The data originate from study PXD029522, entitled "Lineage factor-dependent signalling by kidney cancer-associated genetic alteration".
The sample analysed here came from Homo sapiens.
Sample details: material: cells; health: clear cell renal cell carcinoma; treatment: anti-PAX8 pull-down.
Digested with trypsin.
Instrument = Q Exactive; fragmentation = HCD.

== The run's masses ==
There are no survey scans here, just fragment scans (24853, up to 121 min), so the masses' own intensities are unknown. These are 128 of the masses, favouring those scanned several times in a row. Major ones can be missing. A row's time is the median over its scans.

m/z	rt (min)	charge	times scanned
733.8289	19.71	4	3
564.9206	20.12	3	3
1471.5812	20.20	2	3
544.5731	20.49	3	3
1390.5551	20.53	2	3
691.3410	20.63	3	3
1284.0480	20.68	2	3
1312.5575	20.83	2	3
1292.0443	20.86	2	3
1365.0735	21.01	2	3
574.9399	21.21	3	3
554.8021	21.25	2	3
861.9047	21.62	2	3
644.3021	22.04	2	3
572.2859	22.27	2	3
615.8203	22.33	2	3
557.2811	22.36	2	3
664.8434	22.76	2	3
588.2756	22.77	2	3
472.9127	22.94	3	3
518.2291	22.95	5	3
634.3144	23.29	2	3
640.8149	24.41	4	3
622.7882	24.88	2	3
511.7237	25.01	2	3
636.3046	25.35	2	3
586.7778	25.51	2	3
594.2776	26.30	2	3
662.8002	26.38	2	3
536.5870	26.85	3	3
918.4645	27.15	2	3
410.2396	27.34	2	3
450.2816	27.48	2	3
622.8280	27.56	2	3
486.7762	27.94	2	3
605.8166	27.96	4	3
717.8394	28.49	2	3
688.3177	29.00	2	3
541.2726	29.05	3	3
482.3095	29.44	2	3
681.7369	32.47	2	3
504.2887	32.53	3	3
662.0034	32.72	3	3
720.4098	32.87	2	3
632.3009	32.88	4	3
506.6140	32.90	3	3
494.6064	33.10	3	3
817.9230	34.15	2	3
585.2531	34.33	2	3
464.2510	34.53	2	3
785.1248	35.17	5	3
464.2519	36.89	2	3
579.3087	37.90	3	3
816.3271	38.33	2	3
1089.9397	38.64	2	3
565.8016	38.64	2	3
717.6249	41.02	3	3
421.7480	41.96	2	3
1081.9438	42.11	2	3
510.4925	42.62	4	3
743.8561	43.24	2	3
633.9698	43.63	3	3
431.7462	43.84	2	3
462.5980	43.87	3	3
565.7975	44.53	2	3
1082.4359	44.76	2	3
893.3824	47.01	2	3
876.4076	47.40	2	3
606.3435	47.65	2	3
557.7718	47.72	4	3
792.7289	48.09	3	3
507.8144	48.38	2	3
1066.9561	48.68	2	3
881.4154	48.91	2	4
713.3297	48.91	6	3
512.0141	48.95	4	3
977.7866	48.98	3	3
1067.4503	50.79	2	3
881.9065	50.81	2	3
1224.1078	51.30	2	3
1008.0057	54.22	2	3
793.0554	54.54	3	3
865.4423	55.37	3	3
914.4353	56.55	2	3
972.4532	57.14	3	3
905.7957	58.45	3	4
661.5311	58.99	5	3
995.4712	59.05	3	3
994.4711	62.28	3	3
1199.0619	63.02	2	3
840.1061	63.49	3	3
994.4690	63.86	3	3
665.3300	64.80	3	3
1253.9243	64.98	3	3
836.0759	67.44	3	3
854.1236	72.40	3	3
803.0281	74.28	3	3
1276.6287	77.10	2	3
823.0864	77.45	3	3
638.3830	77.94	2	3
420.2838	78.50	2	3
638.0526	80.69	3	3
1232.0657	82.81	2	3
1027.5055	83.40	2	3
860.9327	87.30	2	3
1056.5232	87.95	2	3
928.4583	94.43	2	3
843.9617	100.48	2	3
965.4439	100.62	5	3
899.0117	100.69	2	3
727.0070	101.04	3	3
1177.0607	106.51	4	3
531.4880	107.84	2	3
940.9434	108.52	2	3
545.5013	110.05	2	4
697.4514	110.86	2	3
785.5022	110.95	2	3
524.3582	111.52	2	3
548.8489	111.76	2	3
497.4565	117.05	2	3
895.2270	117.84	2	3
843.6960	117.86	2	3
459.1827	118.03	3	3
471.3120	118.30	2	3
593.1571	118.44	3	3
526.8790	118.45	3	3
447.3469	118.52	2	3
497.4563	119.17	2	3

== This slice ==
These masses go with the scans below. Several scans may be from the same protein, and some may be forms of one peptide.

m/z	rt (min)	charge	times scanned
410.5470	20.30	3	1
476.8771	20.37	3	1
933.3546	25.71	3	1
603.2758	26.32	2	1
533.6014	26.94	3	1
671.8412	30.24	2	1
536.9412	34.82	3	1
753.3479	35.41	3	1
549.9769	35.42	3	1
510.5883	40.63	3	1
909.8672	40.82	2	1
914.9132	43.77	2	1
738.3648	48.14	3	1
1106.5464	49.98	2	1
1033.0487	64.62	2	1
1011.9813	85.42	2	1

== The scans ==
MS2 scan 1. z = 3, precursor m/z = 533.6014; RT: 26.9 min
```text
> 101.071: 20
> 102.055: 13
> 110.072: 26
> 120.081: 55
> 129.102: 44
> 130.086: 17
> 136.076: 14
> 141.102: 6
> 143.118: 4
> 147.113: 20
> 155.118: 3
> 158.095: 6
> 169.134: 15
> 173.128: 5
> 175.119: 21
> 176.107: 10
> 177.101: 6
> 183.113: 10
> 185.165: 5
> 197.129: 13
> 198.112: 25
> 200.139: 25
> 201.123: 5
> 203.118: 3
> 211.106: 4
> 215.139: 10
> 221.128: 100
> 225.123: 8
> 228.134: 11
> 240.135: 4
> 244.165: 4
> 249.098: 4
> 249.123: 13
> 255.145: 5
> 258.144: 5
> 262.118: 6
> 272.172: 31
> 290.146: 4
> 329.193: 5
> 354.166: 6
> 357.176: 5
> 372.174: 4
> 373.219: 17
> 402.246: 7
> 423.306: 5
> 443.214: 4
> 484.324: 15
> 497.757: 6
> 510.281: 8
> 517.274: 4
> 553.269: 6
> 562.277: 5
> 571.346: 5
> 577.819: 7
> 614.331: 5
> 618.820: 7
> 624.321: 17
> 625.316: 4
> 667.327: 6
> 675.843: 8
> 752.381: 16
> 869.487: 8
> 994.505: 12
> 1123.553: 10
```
Fragment assignments: y1 175.119; y2 272.172; y3 373.219; y4 510.281; y5 624.321; y6 752.381; y7 994.505; y7^2 497.757; y8 1123.553; y8^2 562.277; y9^2 618.820; y10^2 675.843; b2 249.123; y1-NH3 158.095; y2-NH3 255.145; y8-H2O^2 553.269; y10-NH3^2 667.327; a2 221.128; int(NL-CO) 200.139; int(NL) 228.134; int(FN) 262.118; int(EK[Glutaryl]-H2O) 354.166; int(NLE) 357.176; int(EK[Glutaryl]) 372.174; imm(Q) 101.071; imm(E) 102.055; imm(H) 110.072; imm(F) 120.081
Ranking:
#1 TFNLEK[Glutaryl]QNHTPR, 90%

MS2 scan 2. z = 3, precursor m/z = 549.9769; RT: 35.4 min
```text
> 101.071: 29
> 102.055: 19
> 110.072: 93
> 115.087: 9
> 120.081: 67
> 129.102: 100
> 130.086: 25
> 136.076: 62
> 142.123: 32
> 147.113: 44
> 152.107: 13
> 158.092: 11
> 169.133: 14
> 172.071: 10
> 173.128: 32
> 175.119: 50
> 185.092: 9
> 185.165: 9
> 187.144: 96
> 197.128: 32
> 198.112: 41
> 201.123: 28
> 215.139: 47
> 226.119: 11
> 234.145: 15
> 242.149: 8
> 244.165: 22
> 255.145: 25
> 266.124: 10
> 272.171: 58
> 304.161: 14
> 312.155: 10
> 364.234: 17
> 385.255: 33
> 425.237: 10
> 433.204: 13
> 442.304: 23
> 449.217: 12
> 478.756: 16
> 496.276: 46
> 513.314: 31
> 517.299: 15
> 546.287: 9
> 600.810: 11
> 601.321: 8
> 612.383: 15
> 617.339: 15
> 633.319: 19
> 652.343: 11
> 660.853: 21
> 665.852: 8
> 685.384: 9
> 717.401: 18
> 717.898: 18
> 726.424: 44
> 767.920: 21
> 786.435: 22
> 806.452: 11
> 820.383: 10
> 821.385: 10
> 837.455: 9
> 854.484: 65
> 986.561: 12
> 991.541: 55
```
Fragment assignments: y1 175.119; y2 272.171; y3 385.255; y4 513.314; y5 612.383; y6 726.424; y7 854.484; y8 991.541; y8^2 496.276; y9^2 617.339; y10^2 660.853; y11^2 717.401; y12^2 767.920; b2 215.139; y1-NH3 158.092; y2-NH3 255.145; y7-NH3 837.455; y10-NH3^2 652.343; b2-H2O 197.128; a2 187.144; int(LS-CO) 173.128; int(LS) 201.123; int(QL) 242.149; int(HQ) 266.124; imm(Q) 101.071; imm(H) 110.072; y11^2 13C 717.898
Ranking:
#1 ITLSK[Glutaryl]HQNVQLPR, 90%

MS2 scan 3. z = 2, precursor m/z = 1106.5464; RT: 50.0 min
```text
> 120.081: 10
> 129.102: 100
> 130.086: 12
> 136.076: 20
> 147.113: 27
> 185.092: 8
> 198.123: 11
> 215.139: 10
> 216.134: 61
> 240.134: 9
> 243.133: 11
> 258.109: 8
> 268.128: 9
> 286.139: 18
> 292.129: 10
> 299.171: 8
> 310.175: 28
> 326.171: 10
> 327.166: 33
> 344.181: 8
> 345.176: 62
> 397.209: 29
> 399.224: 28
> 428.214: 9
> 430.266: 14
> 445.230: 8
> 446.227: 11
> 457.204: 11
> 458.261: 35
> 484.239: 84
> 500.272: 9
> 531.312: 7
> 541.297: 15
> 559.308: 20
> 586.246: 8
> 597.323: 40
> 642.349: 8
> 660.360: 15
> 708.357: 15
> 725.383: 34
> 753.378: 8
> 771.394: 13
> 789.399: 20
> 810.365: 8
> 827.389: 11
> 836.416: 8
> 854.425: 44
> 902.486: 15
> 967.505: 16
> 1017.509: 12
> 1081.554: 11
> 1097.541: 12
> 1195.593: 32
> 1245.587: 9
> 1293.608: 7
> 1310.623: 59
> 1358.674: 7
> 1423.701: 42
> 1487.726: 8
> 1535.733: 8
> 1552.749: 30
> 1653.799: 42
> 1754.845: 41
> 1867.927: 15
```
Fragment assignments: y1 147.113; y2 310.175; y3 397.209; y4 484.239; y5 597.323; y6 725.383; y7 854.425; y8 967.505; y9 1081.554; y10 1195.593; y11 1310.623; y12 1423.701; y13 1552.749; y14 1653.799; y15 1754.845; y16 1867.927; b2 216.134; b3 345.176; b4 458.261; b5 559.308; b6 660.360; b7 789.399; b8 902.486; b9 1017.509; b11 1245.587; b12 1358.674; b13 1487.726; y1-H2O 129.102; y1-NH3 130.086; y6-NH3 708.357; y7-H2O 836.416; y13-NH3 1535.733; b2-H2O 198.123; b3-H2O 327.166; b5-H2O 541.297; b6-H2O 642.349; b7-H2O 771.394; a4 430.266; a5 531.312; p-H2O^2 1097.541; int(LT) 215.139; int(EL) 243.133; int(EQ) 258.109; int(ELT-H2O) 326.171; int(ELT) 344.181; int(ELTT) 445.230; int(IDNN) 457.204; imm(Y) 136.076
Ranking:
#1 SKELTTEIDNNIEQISSYK, 90%

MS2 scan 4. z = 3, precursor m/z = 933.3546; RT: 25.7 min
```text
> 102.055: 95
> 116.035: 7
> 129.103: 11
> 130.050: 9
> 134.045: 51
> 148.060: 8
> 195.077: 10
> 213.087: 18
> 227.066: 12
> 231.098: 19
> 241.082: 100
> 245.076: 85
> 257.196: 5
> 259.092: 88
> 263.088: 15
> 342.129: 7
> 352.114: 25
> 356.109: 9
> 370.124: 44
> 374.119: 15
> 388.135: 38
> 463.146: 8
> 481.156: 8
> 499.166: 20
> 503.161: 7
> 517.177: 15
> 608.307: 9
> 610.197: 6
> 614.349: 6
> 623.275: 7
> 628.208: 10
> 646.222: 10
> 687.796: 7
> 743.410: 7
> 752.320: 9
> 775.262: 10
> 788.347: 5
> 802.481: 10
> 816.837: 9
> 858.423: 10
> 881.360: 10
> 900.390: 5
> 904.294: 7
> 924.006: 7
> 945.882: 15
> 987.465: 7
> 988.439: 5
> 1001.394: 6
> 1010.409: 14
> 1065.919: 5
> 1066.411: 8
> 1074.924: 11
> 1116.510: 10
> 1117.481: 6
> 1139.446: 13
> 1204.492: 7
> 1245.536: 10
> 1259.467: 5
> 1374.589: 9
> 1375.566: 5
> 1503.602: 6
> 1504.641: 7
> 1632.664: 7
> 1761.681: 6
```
Fragment assignments: b2 259.092; b3 388.135; b4 517.177; b5 646.222; b6 775.262; y1-H2O 129.103; b2-H2O 241.082; b3-H2O 370.124; b4-H2O 499.166; b5-H2O 628.208; a1 102.055; a2 231.098; int(DE-H2O) 227.066; int(DE) 245.076; int(DEE-H2O) 356.109; int(DEE) 374.119; int(DEEE) 503.161
Ranking:
#1 EEEEEEEYDEEEEEEDDDRPPK, 85%
#2 other, 15%

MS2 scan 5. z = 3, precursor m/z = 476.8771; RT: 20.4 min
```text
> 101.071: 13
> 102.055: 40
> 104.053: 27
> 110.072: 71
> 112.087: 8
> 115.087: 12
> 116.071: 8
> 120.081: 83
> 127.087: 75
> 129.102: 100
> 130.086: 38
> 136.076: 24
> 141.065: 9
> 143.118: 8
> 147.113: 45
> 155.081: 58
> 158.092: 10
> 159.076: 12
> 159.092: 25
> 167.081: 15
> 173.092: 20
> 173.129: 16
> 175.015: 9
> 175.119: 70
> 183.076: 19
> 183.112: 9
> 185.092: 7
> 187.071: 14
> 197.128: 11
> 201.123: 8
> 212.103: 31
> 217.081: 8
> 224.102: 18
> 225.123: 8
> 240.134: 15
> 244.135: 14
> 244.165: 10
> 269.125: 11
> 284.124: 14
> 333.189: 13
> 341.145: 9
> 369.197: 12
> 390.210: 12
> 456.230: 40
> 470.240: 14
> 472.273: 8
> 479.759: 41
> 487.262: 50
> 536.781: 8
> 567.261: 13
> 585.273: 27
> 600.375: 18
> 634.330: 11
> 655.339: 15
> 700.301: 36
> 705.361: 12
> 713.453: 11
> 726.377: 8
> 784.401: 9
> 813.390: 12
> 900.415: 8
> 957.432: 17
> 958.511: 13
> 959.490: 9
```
Fragment assignments: y1 175.119; y3 369.197; y4 456.230; y5 585.273; y6 700.301; y7 813.390; y8 900.415; y9 957.432; b2 155.081; b3 212.103; b4 341.145; y1-NH3 158.092; y5-H2O 567.261; a2 127.087; int(PGE) 284.124; imm(E) 102.055; imm(M) 104.053; imm(H) 110.072; imm(R-NH3) 112.087
Ranking:
#1 GPGEMGSLDESGHR, 99%
Probably co-isolated: KEPAASAAAFPSQR, 3+, precursor 477.58. Ions: y3 390.210; y4 487.262; y5 634.330; b7 655.339; b8 726.377

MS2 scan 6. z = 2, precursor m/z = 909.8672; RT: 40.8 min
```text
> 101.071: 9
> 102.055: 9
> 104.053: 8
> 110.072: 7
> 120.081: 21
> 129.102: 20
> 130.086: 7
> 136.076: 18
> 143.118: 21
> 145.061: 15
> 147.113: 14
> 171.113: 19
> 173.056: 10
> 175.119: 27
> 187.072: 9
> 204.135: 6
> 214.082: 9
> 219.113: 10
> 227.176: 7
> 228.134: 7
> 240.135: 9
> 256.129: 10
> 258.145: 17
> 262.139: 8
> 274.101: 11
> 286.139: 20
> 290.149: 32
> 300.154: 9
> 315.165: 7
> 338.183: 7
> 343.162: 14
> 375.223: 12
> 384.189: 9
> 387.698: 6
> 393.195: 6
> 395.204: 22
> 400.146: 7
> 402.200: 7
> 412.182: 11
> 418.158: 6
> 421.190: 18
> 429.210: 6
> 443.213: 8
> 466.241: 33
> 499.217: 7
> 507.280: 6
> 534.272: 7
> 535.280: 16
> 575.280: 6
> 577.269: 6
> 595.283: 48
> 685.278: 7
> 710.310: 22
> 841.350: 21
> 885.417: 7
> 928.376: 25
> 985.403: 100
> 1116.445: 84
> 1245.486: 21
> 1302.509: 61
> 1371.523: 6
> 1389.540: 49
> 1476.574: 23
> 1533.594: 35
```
Fragment assignments: y1 175.119; y2 338.183; y3 395.204; y4 466.241; y5 595.283; y6 710.310; y7 841.350; y8 928.376; y9 985.403; y10 1116.445; y11 1245.486; y12 1302.509; y13 1389.540; y14 1476.574; y15 1533.594; b2 173.056; b3 286.139; b4 343.162; y5-H2O 577.269; y13-H2O 1371.523; b5-H2O 412.182; b6-H2O 499.217; b8-H2O 685.278; a2 145.061; a3 258.145; a4 315.165; int(GL-CO) 143.118; int(GL) 171.113; int(GE) 187.072; int(GLG) 228.134; int(SGE) 274.101; imm(E) 102.055; imm(M) 104.053; imm(Y) 136.076
Ranking:
#1 DGLGSSGEMGSMDEAGYR, 99%

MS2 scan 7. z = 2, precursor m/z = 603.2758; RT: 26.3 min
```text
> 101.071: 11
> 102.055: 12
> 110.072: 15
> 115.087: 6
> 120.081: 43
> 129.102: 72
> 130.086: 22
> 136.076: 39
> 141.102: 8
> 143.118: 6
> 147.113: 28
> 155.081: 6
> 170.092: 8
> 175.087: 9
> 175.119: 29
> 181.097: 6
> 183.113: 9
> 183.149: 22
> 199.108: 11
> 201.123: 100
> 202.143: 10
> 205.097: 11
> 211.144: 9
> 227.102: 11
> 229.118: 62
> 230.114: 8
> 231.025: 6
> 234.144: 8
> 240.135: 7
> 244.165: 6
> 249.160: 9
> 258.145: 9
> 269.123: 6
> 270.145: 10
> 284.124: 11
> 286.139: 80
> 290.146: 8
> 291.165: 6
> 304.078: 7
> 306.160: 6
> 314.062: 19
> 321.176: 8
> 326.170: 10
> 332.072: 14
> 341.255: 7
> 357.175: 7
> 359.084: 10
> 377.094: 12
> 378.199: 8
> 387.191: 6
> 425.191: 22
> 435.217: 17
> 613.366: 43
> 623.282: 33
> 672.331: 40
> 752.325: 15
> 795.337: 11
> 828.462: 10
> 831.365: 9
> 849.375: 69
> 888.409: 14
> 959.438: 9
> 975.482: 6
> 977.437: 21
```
Fragment assignments: y1 147.113; y2 234.144; y3 291.165; y4 378.199; y5 435.217; y7 623.282; y8 752.325; y9 849.375; y9^2 425.191; y11 977.437; b2 229.118; b3 286.139; b4 357.175; y1-H2O 129.102; y1-NH3 130.086; y9-H2O 831.365; a2 201.123; a3 258.145; int(PE-CO) 199.108; int(PE) 227.102; int(PEG) 284.124; imm(E) 102.055
Ranking:
#1 DLGAPEGMGSGSK, 99%

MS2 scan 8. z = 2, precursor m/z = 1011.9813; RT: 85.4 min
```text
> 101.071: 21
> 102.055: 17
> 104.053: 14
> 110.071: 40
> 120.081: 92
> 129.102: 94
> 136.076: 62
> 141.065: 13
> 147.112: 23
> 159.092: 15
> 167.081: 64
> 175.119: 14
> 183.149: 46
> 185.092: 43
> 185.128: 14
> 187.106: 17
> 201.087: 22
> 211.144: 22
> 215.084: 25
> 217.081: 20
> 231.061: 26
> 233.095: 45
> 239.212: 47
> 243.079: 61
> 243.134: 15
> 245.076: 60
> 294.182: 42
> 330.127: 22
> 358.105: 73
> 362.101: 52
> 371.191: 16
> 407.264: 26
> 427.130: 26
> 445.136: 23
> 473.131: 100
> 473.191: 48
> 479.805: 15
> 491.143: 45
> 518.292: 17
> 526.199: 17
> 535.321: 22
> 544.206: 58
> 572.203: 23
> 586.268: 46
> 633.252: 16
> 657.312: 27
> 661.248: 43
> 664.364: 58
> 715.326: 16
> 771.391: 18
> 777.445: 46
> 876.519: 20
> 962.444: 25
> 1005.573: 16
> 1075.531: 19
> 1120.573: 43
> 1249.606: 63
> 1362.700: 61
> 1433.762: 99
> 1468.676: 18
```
Fragment assignments: y1 147.112; y2 294.182; y3 407.264; y4 535.321; y5 664.364; y6 777.445; y7 876.519; y8 1005.573; y9 1120.573; y10 1249.606; y11 1362.700; y12 1433.762; b4 491.143; b6 661.248; y1-H2O 129.102; y4-NH3 518.292; b2-H2O 243.079; b3-H2O 358.105; b4-H2O 473.131; b5-H2O 572.203; a1 102.055; a2 233.095; a6 633.252; int(AI) 185.128; int(ED-CO) 217.081; int(DD) 231.061; int(IE) 243.134; int(ED) 245.076; int(DDV) 330.127; int(MDD) 362.101; int(LEQ) 371.191; imm(Q) 101.071; imm(M) 104.053; imm(F) 120.081
Ranking:
#1 EMDDVAIEDEVLEQLFK, 99%

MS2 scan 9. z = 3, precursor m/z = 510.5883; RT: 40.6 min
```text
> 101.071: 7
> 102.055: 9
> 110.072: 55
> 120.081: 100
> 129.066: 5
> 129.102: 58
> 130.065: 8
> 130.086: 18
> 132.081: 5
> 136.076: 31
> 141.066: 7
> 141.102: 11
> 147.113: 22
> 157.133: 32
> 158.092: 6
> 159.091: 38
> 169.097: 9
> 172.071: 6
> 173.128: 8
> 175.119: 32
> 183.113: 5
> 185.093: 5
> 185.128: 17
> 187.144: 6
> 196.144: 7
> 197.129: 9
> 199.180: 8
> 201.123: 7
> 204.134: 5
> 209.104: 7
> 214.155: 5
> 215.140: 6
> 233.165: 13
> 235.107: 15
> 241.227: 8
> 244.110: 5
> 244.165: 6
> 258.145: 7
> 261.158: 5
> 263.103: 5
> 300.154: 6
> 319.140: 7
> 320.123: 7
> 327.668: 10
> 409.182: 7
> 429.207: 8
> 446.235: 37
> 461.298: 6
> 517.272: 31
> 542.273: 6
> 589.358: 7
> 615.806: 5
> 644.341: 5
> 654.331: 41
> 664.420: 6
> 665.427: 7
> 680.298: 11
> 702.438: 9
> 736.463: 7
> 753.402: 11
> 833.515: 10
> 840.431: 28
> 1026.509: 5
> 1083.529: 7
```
Fragment assignments: y1 175.119; y4 446.235; y5 517.272; y6 654.331; y6^2 327.668; y7 753.402; y8 840.431; y9 1026.509; y10 1083.529; y10^2 542.273; y11^2 615.806; b2 185.128; b3 300.154; y1-NH3 158.092; b4-H2O 429.207; a2 157.133; int(AP-CO) 141.102; int(AP) 169.097; int(PS) 185.093; int(HA) 209.104; int(DF-CO) 235.107; int(GW) 244.110; int(DF) 263.103; int(DFG) 320.123; imm(H) 110.072; imm(F) 120.081; imm(W) 159.091
Ranking:
#1 IADFGWSVHAPSSR, 99%

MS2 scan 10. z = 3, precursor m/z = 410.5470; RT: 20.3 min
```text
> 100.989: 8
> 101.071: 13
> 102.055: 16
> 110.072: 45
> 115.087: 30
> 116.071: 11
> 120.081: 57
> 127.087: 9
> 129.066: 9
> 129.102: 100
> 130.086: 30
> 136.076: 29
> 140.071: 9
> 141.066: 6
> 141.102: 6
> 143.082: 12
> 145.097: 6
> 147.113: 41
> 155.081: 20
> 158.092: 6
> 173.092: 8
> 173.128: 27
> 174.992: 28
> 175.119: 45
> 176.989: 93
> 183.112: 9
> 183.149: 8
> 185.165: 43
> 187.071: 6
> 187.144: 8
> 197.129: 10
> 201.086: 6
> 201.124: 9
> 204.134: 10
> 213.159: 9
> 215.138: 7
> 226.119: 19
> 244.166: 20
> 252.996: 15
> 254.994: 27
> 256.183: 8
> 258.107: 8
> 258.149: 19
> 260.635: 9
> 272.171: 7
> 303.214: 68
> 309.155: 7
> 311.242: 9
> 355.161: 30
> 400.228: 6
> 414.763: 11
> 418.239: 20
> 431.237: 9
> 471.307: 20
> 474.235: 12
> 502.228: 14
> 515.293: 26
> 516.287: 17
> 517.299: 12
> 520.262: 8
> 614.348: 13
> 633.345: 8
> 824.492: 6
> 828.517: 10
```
Fragment assignments: y1 175.119; y2 303.214; y3 418.239; y4 515.293; y4^2 258.149; b2 143.082; y1-NH3 158.092; y3-H2O 400.228; a2 115.087; int(APG) 226.119; int(GAE) 258.107; int(PGAE) 355.161; int(PGAEF) 502.228; imm(E) 102.055; imm(F) 120.081
Ranking:
#1 AAPGAEFAPN[Deamidated]KR, 65%
#2 other, 35%

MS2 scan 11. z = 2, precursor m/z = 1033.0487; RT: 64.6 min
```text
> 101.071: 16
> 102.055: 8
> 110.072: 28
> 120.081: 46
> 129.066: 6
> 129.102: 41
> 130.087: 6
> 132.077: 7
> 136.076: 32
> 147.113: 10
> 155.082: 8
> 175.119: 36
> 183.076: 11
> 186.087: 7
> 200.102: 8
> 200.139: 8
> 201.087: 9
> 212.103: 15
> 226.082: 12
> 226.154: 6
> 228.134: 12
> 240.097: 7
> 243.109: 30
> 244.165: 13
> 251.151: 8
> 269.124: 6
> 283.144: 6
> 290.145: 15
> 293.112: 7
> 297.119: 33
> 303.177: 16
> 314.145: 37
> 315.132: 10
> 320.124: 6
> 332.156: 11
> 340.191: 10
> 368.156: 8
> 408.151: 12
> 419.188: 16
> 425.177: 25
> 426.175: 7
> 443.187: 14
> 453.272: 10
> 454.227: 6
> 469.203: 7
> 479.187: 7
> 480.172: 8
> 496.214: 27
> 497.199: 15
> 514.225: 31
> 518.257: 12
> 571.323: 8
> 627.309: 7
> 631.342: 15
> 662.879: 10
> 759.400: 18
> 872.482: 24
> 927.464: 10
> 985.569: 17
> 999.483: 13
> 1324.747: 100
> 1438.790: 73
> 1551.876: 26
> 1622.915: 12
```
Fragment assignments: y1 175.119; y2 290.145; y3 419.188; y4 518.257; y5 631.342; y6 759.400; y7 872.482; y8 985.569; y10 1324.747; y10^2 662.879; y11 1438.790; y12 1551.876; y13 1622.915; b2 201.087; b3 315.132; b4 443.187; b5 514.225; b6 627.309; b2-H2O 183.076; b3-H2O 297.119; b4-H2O 425.177; b5-H2O 496.214; b5-NH3 497.199; a1 102.055; int(AN) 186.087; int(QA) 200.102; int(IN-CO) 200.139; int(NP) 212.103; int(IN) 228.134; int(NQ) 243.109; int(ANQ) 314.145; int(PK[Glutaryl]L) 453.272; int(NPK[Glutaryl]) 454.227; imm(Q) 101.071
Ranking:
#1 EANQAINPK[Glutaryl]LLQLVEDR, 90%

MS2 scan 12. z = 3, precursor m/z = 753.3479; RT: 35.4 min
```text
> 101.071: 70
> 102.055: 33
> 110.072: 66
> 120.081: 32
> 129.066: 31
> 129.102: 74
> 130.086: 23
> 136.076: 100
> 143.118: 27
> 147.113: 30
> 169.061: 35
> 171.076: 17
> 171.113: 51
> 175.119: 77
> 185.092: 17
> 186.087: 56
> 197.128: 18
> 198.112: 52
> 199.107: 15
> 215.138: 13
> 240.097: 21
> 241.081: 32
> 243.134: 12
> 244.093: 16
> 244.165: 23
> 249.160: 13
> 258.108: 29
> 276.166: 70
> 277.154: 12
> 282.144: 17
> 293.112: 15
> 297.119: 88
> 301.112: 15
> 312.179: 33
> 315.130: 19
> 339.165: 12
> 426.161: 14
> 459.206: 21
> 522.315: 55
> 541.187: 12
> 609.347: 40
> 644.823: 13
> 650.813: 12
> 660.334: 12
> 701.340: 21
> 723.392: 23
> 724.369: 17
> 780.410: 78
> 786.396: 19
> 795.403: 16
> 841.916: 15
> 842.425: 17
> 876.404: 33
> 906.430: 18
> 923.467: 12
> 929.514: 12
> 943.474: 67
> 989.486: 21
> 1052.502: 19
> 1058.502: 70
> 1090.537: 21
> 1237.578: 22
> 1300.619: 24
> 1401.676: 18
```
Fragment assignments: y1 175.119; y2 312.179; y4 522.315; y5 609.347; y6 723.392; y7 780.410; y8 943.474; y9 1058.502; y10 1300.619; y10^2 650.813; y11 1401.676; y11^2 701.340; y13^2 786.396; b3 315.130; y14-NH3^2 841.916; b2-H2O 169.061; b3-H2O 297.119; b4-H2O 426.161; b5-H2O 541.187; a1 102.055; int(GL-CO) 143.118; int(GL) 171.113; int(SP) 185.092; int(GQ) 186.087; int(LT-H2O) 197.128; int(LT) 215.138; int(QE-H2O) 240.097; int(DQ) 244.093; int(QE) 258.108; int(DQG) 301.112; int(TK[Glutaryl]D) 459.206; imm(Q) 101.071; imm(H) 110.072; imm(Y) 136.076; y14-NH3^2 13C 842.425
Ranking:
#1 EGQEDQGLTK[Glutaryl]DYGNSPLHR, 90%

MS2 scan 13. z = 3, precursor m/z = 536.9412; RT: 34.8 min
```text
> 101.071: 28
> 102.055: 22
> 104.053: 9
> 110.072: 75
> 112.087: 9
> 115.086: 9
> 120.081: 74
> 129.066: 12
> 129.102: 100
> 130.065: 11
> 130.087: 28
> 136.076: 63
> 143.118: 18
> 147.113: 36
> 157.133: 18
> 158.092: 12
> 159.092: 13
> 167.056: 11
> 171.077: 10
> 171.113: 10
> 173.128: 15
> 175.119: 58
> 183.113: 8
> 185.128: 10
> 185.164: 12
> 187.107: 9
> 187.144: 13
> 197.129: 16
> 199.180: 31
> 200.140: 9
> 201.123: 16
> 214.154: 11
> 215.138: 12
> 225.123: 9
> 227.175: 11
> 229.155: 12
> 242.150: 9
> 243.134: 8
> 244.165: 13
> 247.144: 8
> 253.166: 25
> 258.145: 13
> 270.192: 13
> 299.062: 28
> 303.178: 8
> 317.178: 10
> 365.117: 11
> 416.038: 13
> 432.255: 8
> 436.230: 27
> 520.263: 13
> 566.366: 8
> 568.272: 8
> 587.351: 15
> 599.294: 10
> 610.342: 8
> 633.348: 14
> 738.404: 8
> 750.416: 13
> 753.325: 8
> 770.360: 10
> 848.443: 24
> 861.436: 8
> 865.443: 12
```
Fragment assignments: y1 175.119; y4 436.230; y5 599.294; y7 770.360; b2 270.192; b5 610.342; b6 738.404; y1-NH3 158.092; y7-NH3 753.325; b2-NH3 253.166; imm(Q) 101.071; imm(R-NH3) 112.087; imm(F) 120.081; imm(Y) 136.076; imm(W) 159.092
Ranking:
#1 IRPWGQTGNYGGFR, 99%

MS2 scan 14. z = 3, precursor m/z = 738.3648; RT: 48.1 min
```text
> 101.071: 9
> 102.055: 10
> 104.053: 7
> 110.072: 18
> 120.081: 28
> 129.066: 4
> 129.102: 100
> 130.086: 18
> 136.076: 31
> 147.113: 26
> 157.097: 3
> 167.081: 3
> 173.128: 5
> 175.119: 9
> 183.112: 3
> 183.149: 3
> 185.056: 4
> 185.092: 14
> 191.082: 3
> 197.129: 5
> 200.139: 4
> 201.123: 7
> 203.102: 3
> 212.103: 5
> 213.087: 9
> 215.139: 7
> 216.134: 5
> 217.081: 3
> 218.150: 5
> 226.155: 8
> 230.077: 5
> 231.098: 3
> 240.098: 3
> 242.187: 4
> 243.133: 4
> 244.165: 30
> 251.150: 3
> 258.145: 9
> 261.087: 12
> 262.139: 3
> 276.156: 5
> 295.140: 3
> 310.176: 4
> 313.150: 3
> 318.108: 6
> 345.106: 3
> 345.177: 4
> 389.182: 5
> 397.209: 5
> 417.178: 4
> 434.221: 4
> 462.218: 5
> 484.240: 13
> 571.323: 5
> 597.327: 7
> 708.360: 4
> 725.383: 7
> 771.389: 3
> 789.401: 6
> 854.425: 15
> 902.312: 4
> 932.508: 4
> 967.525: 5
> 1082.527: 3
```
Against scan 3, this peptide measures about 0.99 Da heavier. The peaks in common include scan 3's b7, y1, y2, y3, y4, y5, y6 and y7. Shifted by that mass: scan 3's y9 to 1082.527.
Fragment assignments: y1 147.113; y2 310.176; y3 397.209; y4 484.240; y5 597.327; y6 725.383; y7 854.425; y9 1082.527; b2 216.134; b3 345.177; b7 789.401; y1-H2O 129.102; y1-NH3 130.086; y6-NH3 708.360; b7-H2O 771.389; int(DNN[Deamidated]) 345.106; imm(Q) 101.071; imm(E) 102.055; imm(Y) 136.076
Ranking:
#1 SKELTTEIDNN[Deamidated]IEQISSYK, 65%
#2 SKELTTEIDN[Deamidated]NIEQISSYK, 25%
The fragments leave the site open.

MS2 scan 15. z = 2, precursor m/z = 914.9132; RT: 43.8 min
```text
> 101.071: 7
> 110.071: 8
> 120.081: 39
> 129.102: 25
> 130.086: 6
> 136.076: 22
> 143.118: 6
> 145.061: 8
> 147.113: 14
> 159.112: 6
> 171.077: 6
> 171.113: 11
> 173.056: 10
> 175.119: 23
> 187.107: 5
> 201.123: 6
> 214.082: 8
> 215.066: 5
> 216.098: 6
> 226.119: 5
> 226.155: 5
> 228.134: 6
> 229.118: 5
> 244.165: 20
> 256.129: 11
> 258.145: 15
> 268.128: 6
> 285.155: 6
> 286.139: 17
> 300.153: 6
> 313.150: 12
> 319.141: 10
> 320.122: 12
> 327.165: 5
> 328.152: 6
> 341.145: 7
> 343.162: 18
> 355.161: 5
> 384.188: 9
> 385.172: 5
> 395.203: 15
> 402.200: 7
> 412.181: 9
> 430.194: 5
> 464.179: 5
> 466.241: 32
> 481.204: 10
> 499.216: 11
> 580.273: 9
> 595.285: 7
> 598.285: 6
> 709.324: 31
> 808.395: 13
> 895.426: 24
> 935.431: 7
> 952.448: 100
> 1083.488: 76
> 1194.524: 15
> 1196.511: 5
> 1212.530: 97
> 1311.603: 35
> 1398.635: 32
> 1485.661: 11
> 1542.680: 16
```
Fragment assignments: y1 175.119; y3 395.203; y4 466.241; y5 595.285; y6 709.324; y7 808.395; y8 895.426; y9 952.448; y10 1083.488; y11 1212.530; y12 1311.603; y13 1398.635; y14 1485.661; y15 1542.680; b2 173.056; b3 286.139; b4 343.162; b5 430.194; y11-H2O 1194.524; b3-H2O 268.128; b5-H2O 412.181; b6-H2O 499.216; b7-H2O 598.285; a2 145.061; a3 258.145; a5 402.200; int(GL-CO) 143.118; int(SV-CO) 159.112; int(GL) 171.113; int(SV) 187.107; int(VE-CO) 201.123; int(GLG) 228.134; int(VE) 229.118; imm(Y) 136.076
Ranking:
#1 DGLGSSVEMGSVNEAGYR picked at isotope +1, 99%

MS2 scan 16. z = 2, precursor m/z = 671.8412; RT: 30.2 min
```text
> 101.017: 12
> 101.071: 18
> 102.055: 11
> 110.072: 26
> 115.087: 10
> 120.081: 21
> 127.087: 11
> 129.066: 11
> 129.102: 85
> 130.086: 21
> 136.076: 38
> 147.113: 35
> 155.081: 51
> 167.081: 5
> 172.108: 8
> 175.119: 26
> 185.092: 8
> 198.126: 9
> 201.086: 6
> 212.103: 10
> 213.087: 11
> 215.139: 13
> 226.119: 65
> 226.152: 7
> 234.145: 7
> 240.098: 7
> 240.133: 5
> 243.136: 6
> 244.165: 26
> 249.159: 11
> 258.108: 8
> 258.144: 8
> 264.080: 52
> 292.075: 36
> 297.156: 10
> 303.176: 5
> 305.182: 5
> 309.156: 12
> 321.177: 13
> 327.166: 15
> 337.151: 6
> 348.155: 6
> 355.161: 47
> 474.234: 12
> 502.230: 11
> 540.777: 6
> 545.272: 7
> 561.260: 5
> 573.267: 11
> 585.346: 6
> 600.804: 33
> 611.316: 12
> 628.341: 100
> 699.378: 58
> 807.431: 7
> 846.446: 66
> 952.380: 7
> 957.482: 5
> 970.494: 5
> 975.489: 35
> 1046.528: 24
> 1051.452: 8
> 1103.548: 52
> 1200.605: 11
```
Fragment assignments: y1 175.119; y4 628.341; y5 699.378; y6 846.446; y7 975.489; y8 1046.528; y9 1103.548; y10 1200.605; y10^2 600.804; b3 240.133; b4 297.156; y4-NH3 611.316; y7-H2O 957.482; a2 115.087; int(APG) 226.119; int(GAE-H2O) 240.098; int(GAE) 258.108; int(AEF) 348.155; int(PGAE) 355.161; int(PGAEF) 502.230; int(PGAEFA) 573.267; imm(E) 102.055; imm(F) 120.081
Ranking:
#1 AAPGAEFAPNK[Glutaryl]R, 90%

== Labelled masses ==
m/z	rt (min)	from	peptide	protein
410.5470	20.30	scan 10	AAPGAEFAPN[Deamidated]KR (uncertain)	NONO, if the peptide is right
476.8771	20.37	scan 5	GPGEMGSLDESGHR	IGFN1
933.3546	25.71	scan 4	EEEEEEEYDEEEEEEDDDRPPK	SUPT5H
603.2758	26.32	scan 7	DLGAPEGMGSGSK	IGFN1
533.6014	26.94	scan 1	TFNLEK[Glutaryl]QNHTPR	NONO
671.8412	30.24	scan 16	AAPGAEFAPNK[Glutaryl]R	NONO
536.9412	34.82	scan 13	IRPWGQTGNYGGFR	IGFN1
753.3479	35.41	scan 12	EGQEDQGLTK[Glutaryl]DYGNSPLHR	PTBP1
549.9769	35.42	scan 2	ITLSK[Glutaryl]HQNVQLPR	PTBP1
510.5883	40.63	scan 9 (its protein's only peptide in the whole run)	IADFGWSVHAPSSR	AURKA (rests on one peptide)
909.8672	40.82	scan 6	DGLGSSGEMGSMDEAGYR	IGFN1
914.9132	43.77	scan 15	DGLGSSVEMGSVNEAGYR picked at isotope +1	IGFN1
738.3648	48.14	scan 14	SKELTTEIDNN[Deamidated]IEQISSYK (site uncertain)	KRT10 (or a close relative), a contaminant
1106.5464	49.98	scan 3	SKELTTEIDNNIEQISSYK	KRT10 (or a close relative), a contaminant
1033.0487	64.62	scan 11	EANQAINPK[Glutaryl]LLQLVEDR	DDX5
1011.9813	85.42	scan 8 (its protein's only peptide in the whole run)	EMDDVAIEDEVLEQLFK	NBN (rests on one peptide)

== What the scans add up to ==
- Scans 1 and 16: 2 peptides of Non-POU domain-containing octamer-binding protein (NONO, Q15233). These scans cover residues 6-17 and 457-468 of its 471 residues. Scan 10 may belong here too.
- Scans 2 and 12: 2 peptides of Polypyrimidine tract-binding protein 1 (PTBP1, P26599). These scans cover residues 432-463 of its 557 residues.
- Scans 5, 6, 7, 13 and 15: 5 peptides of Isoform 5 of Immunoglobulin-like and fibronectin type III domain-containing protein 1 (IGFN1, Q86VF2-5). These scans cover residues 1115-1128, 1398-1411, 1658-1675, 1694-1711 and 1713-1725 of its 3708 residues.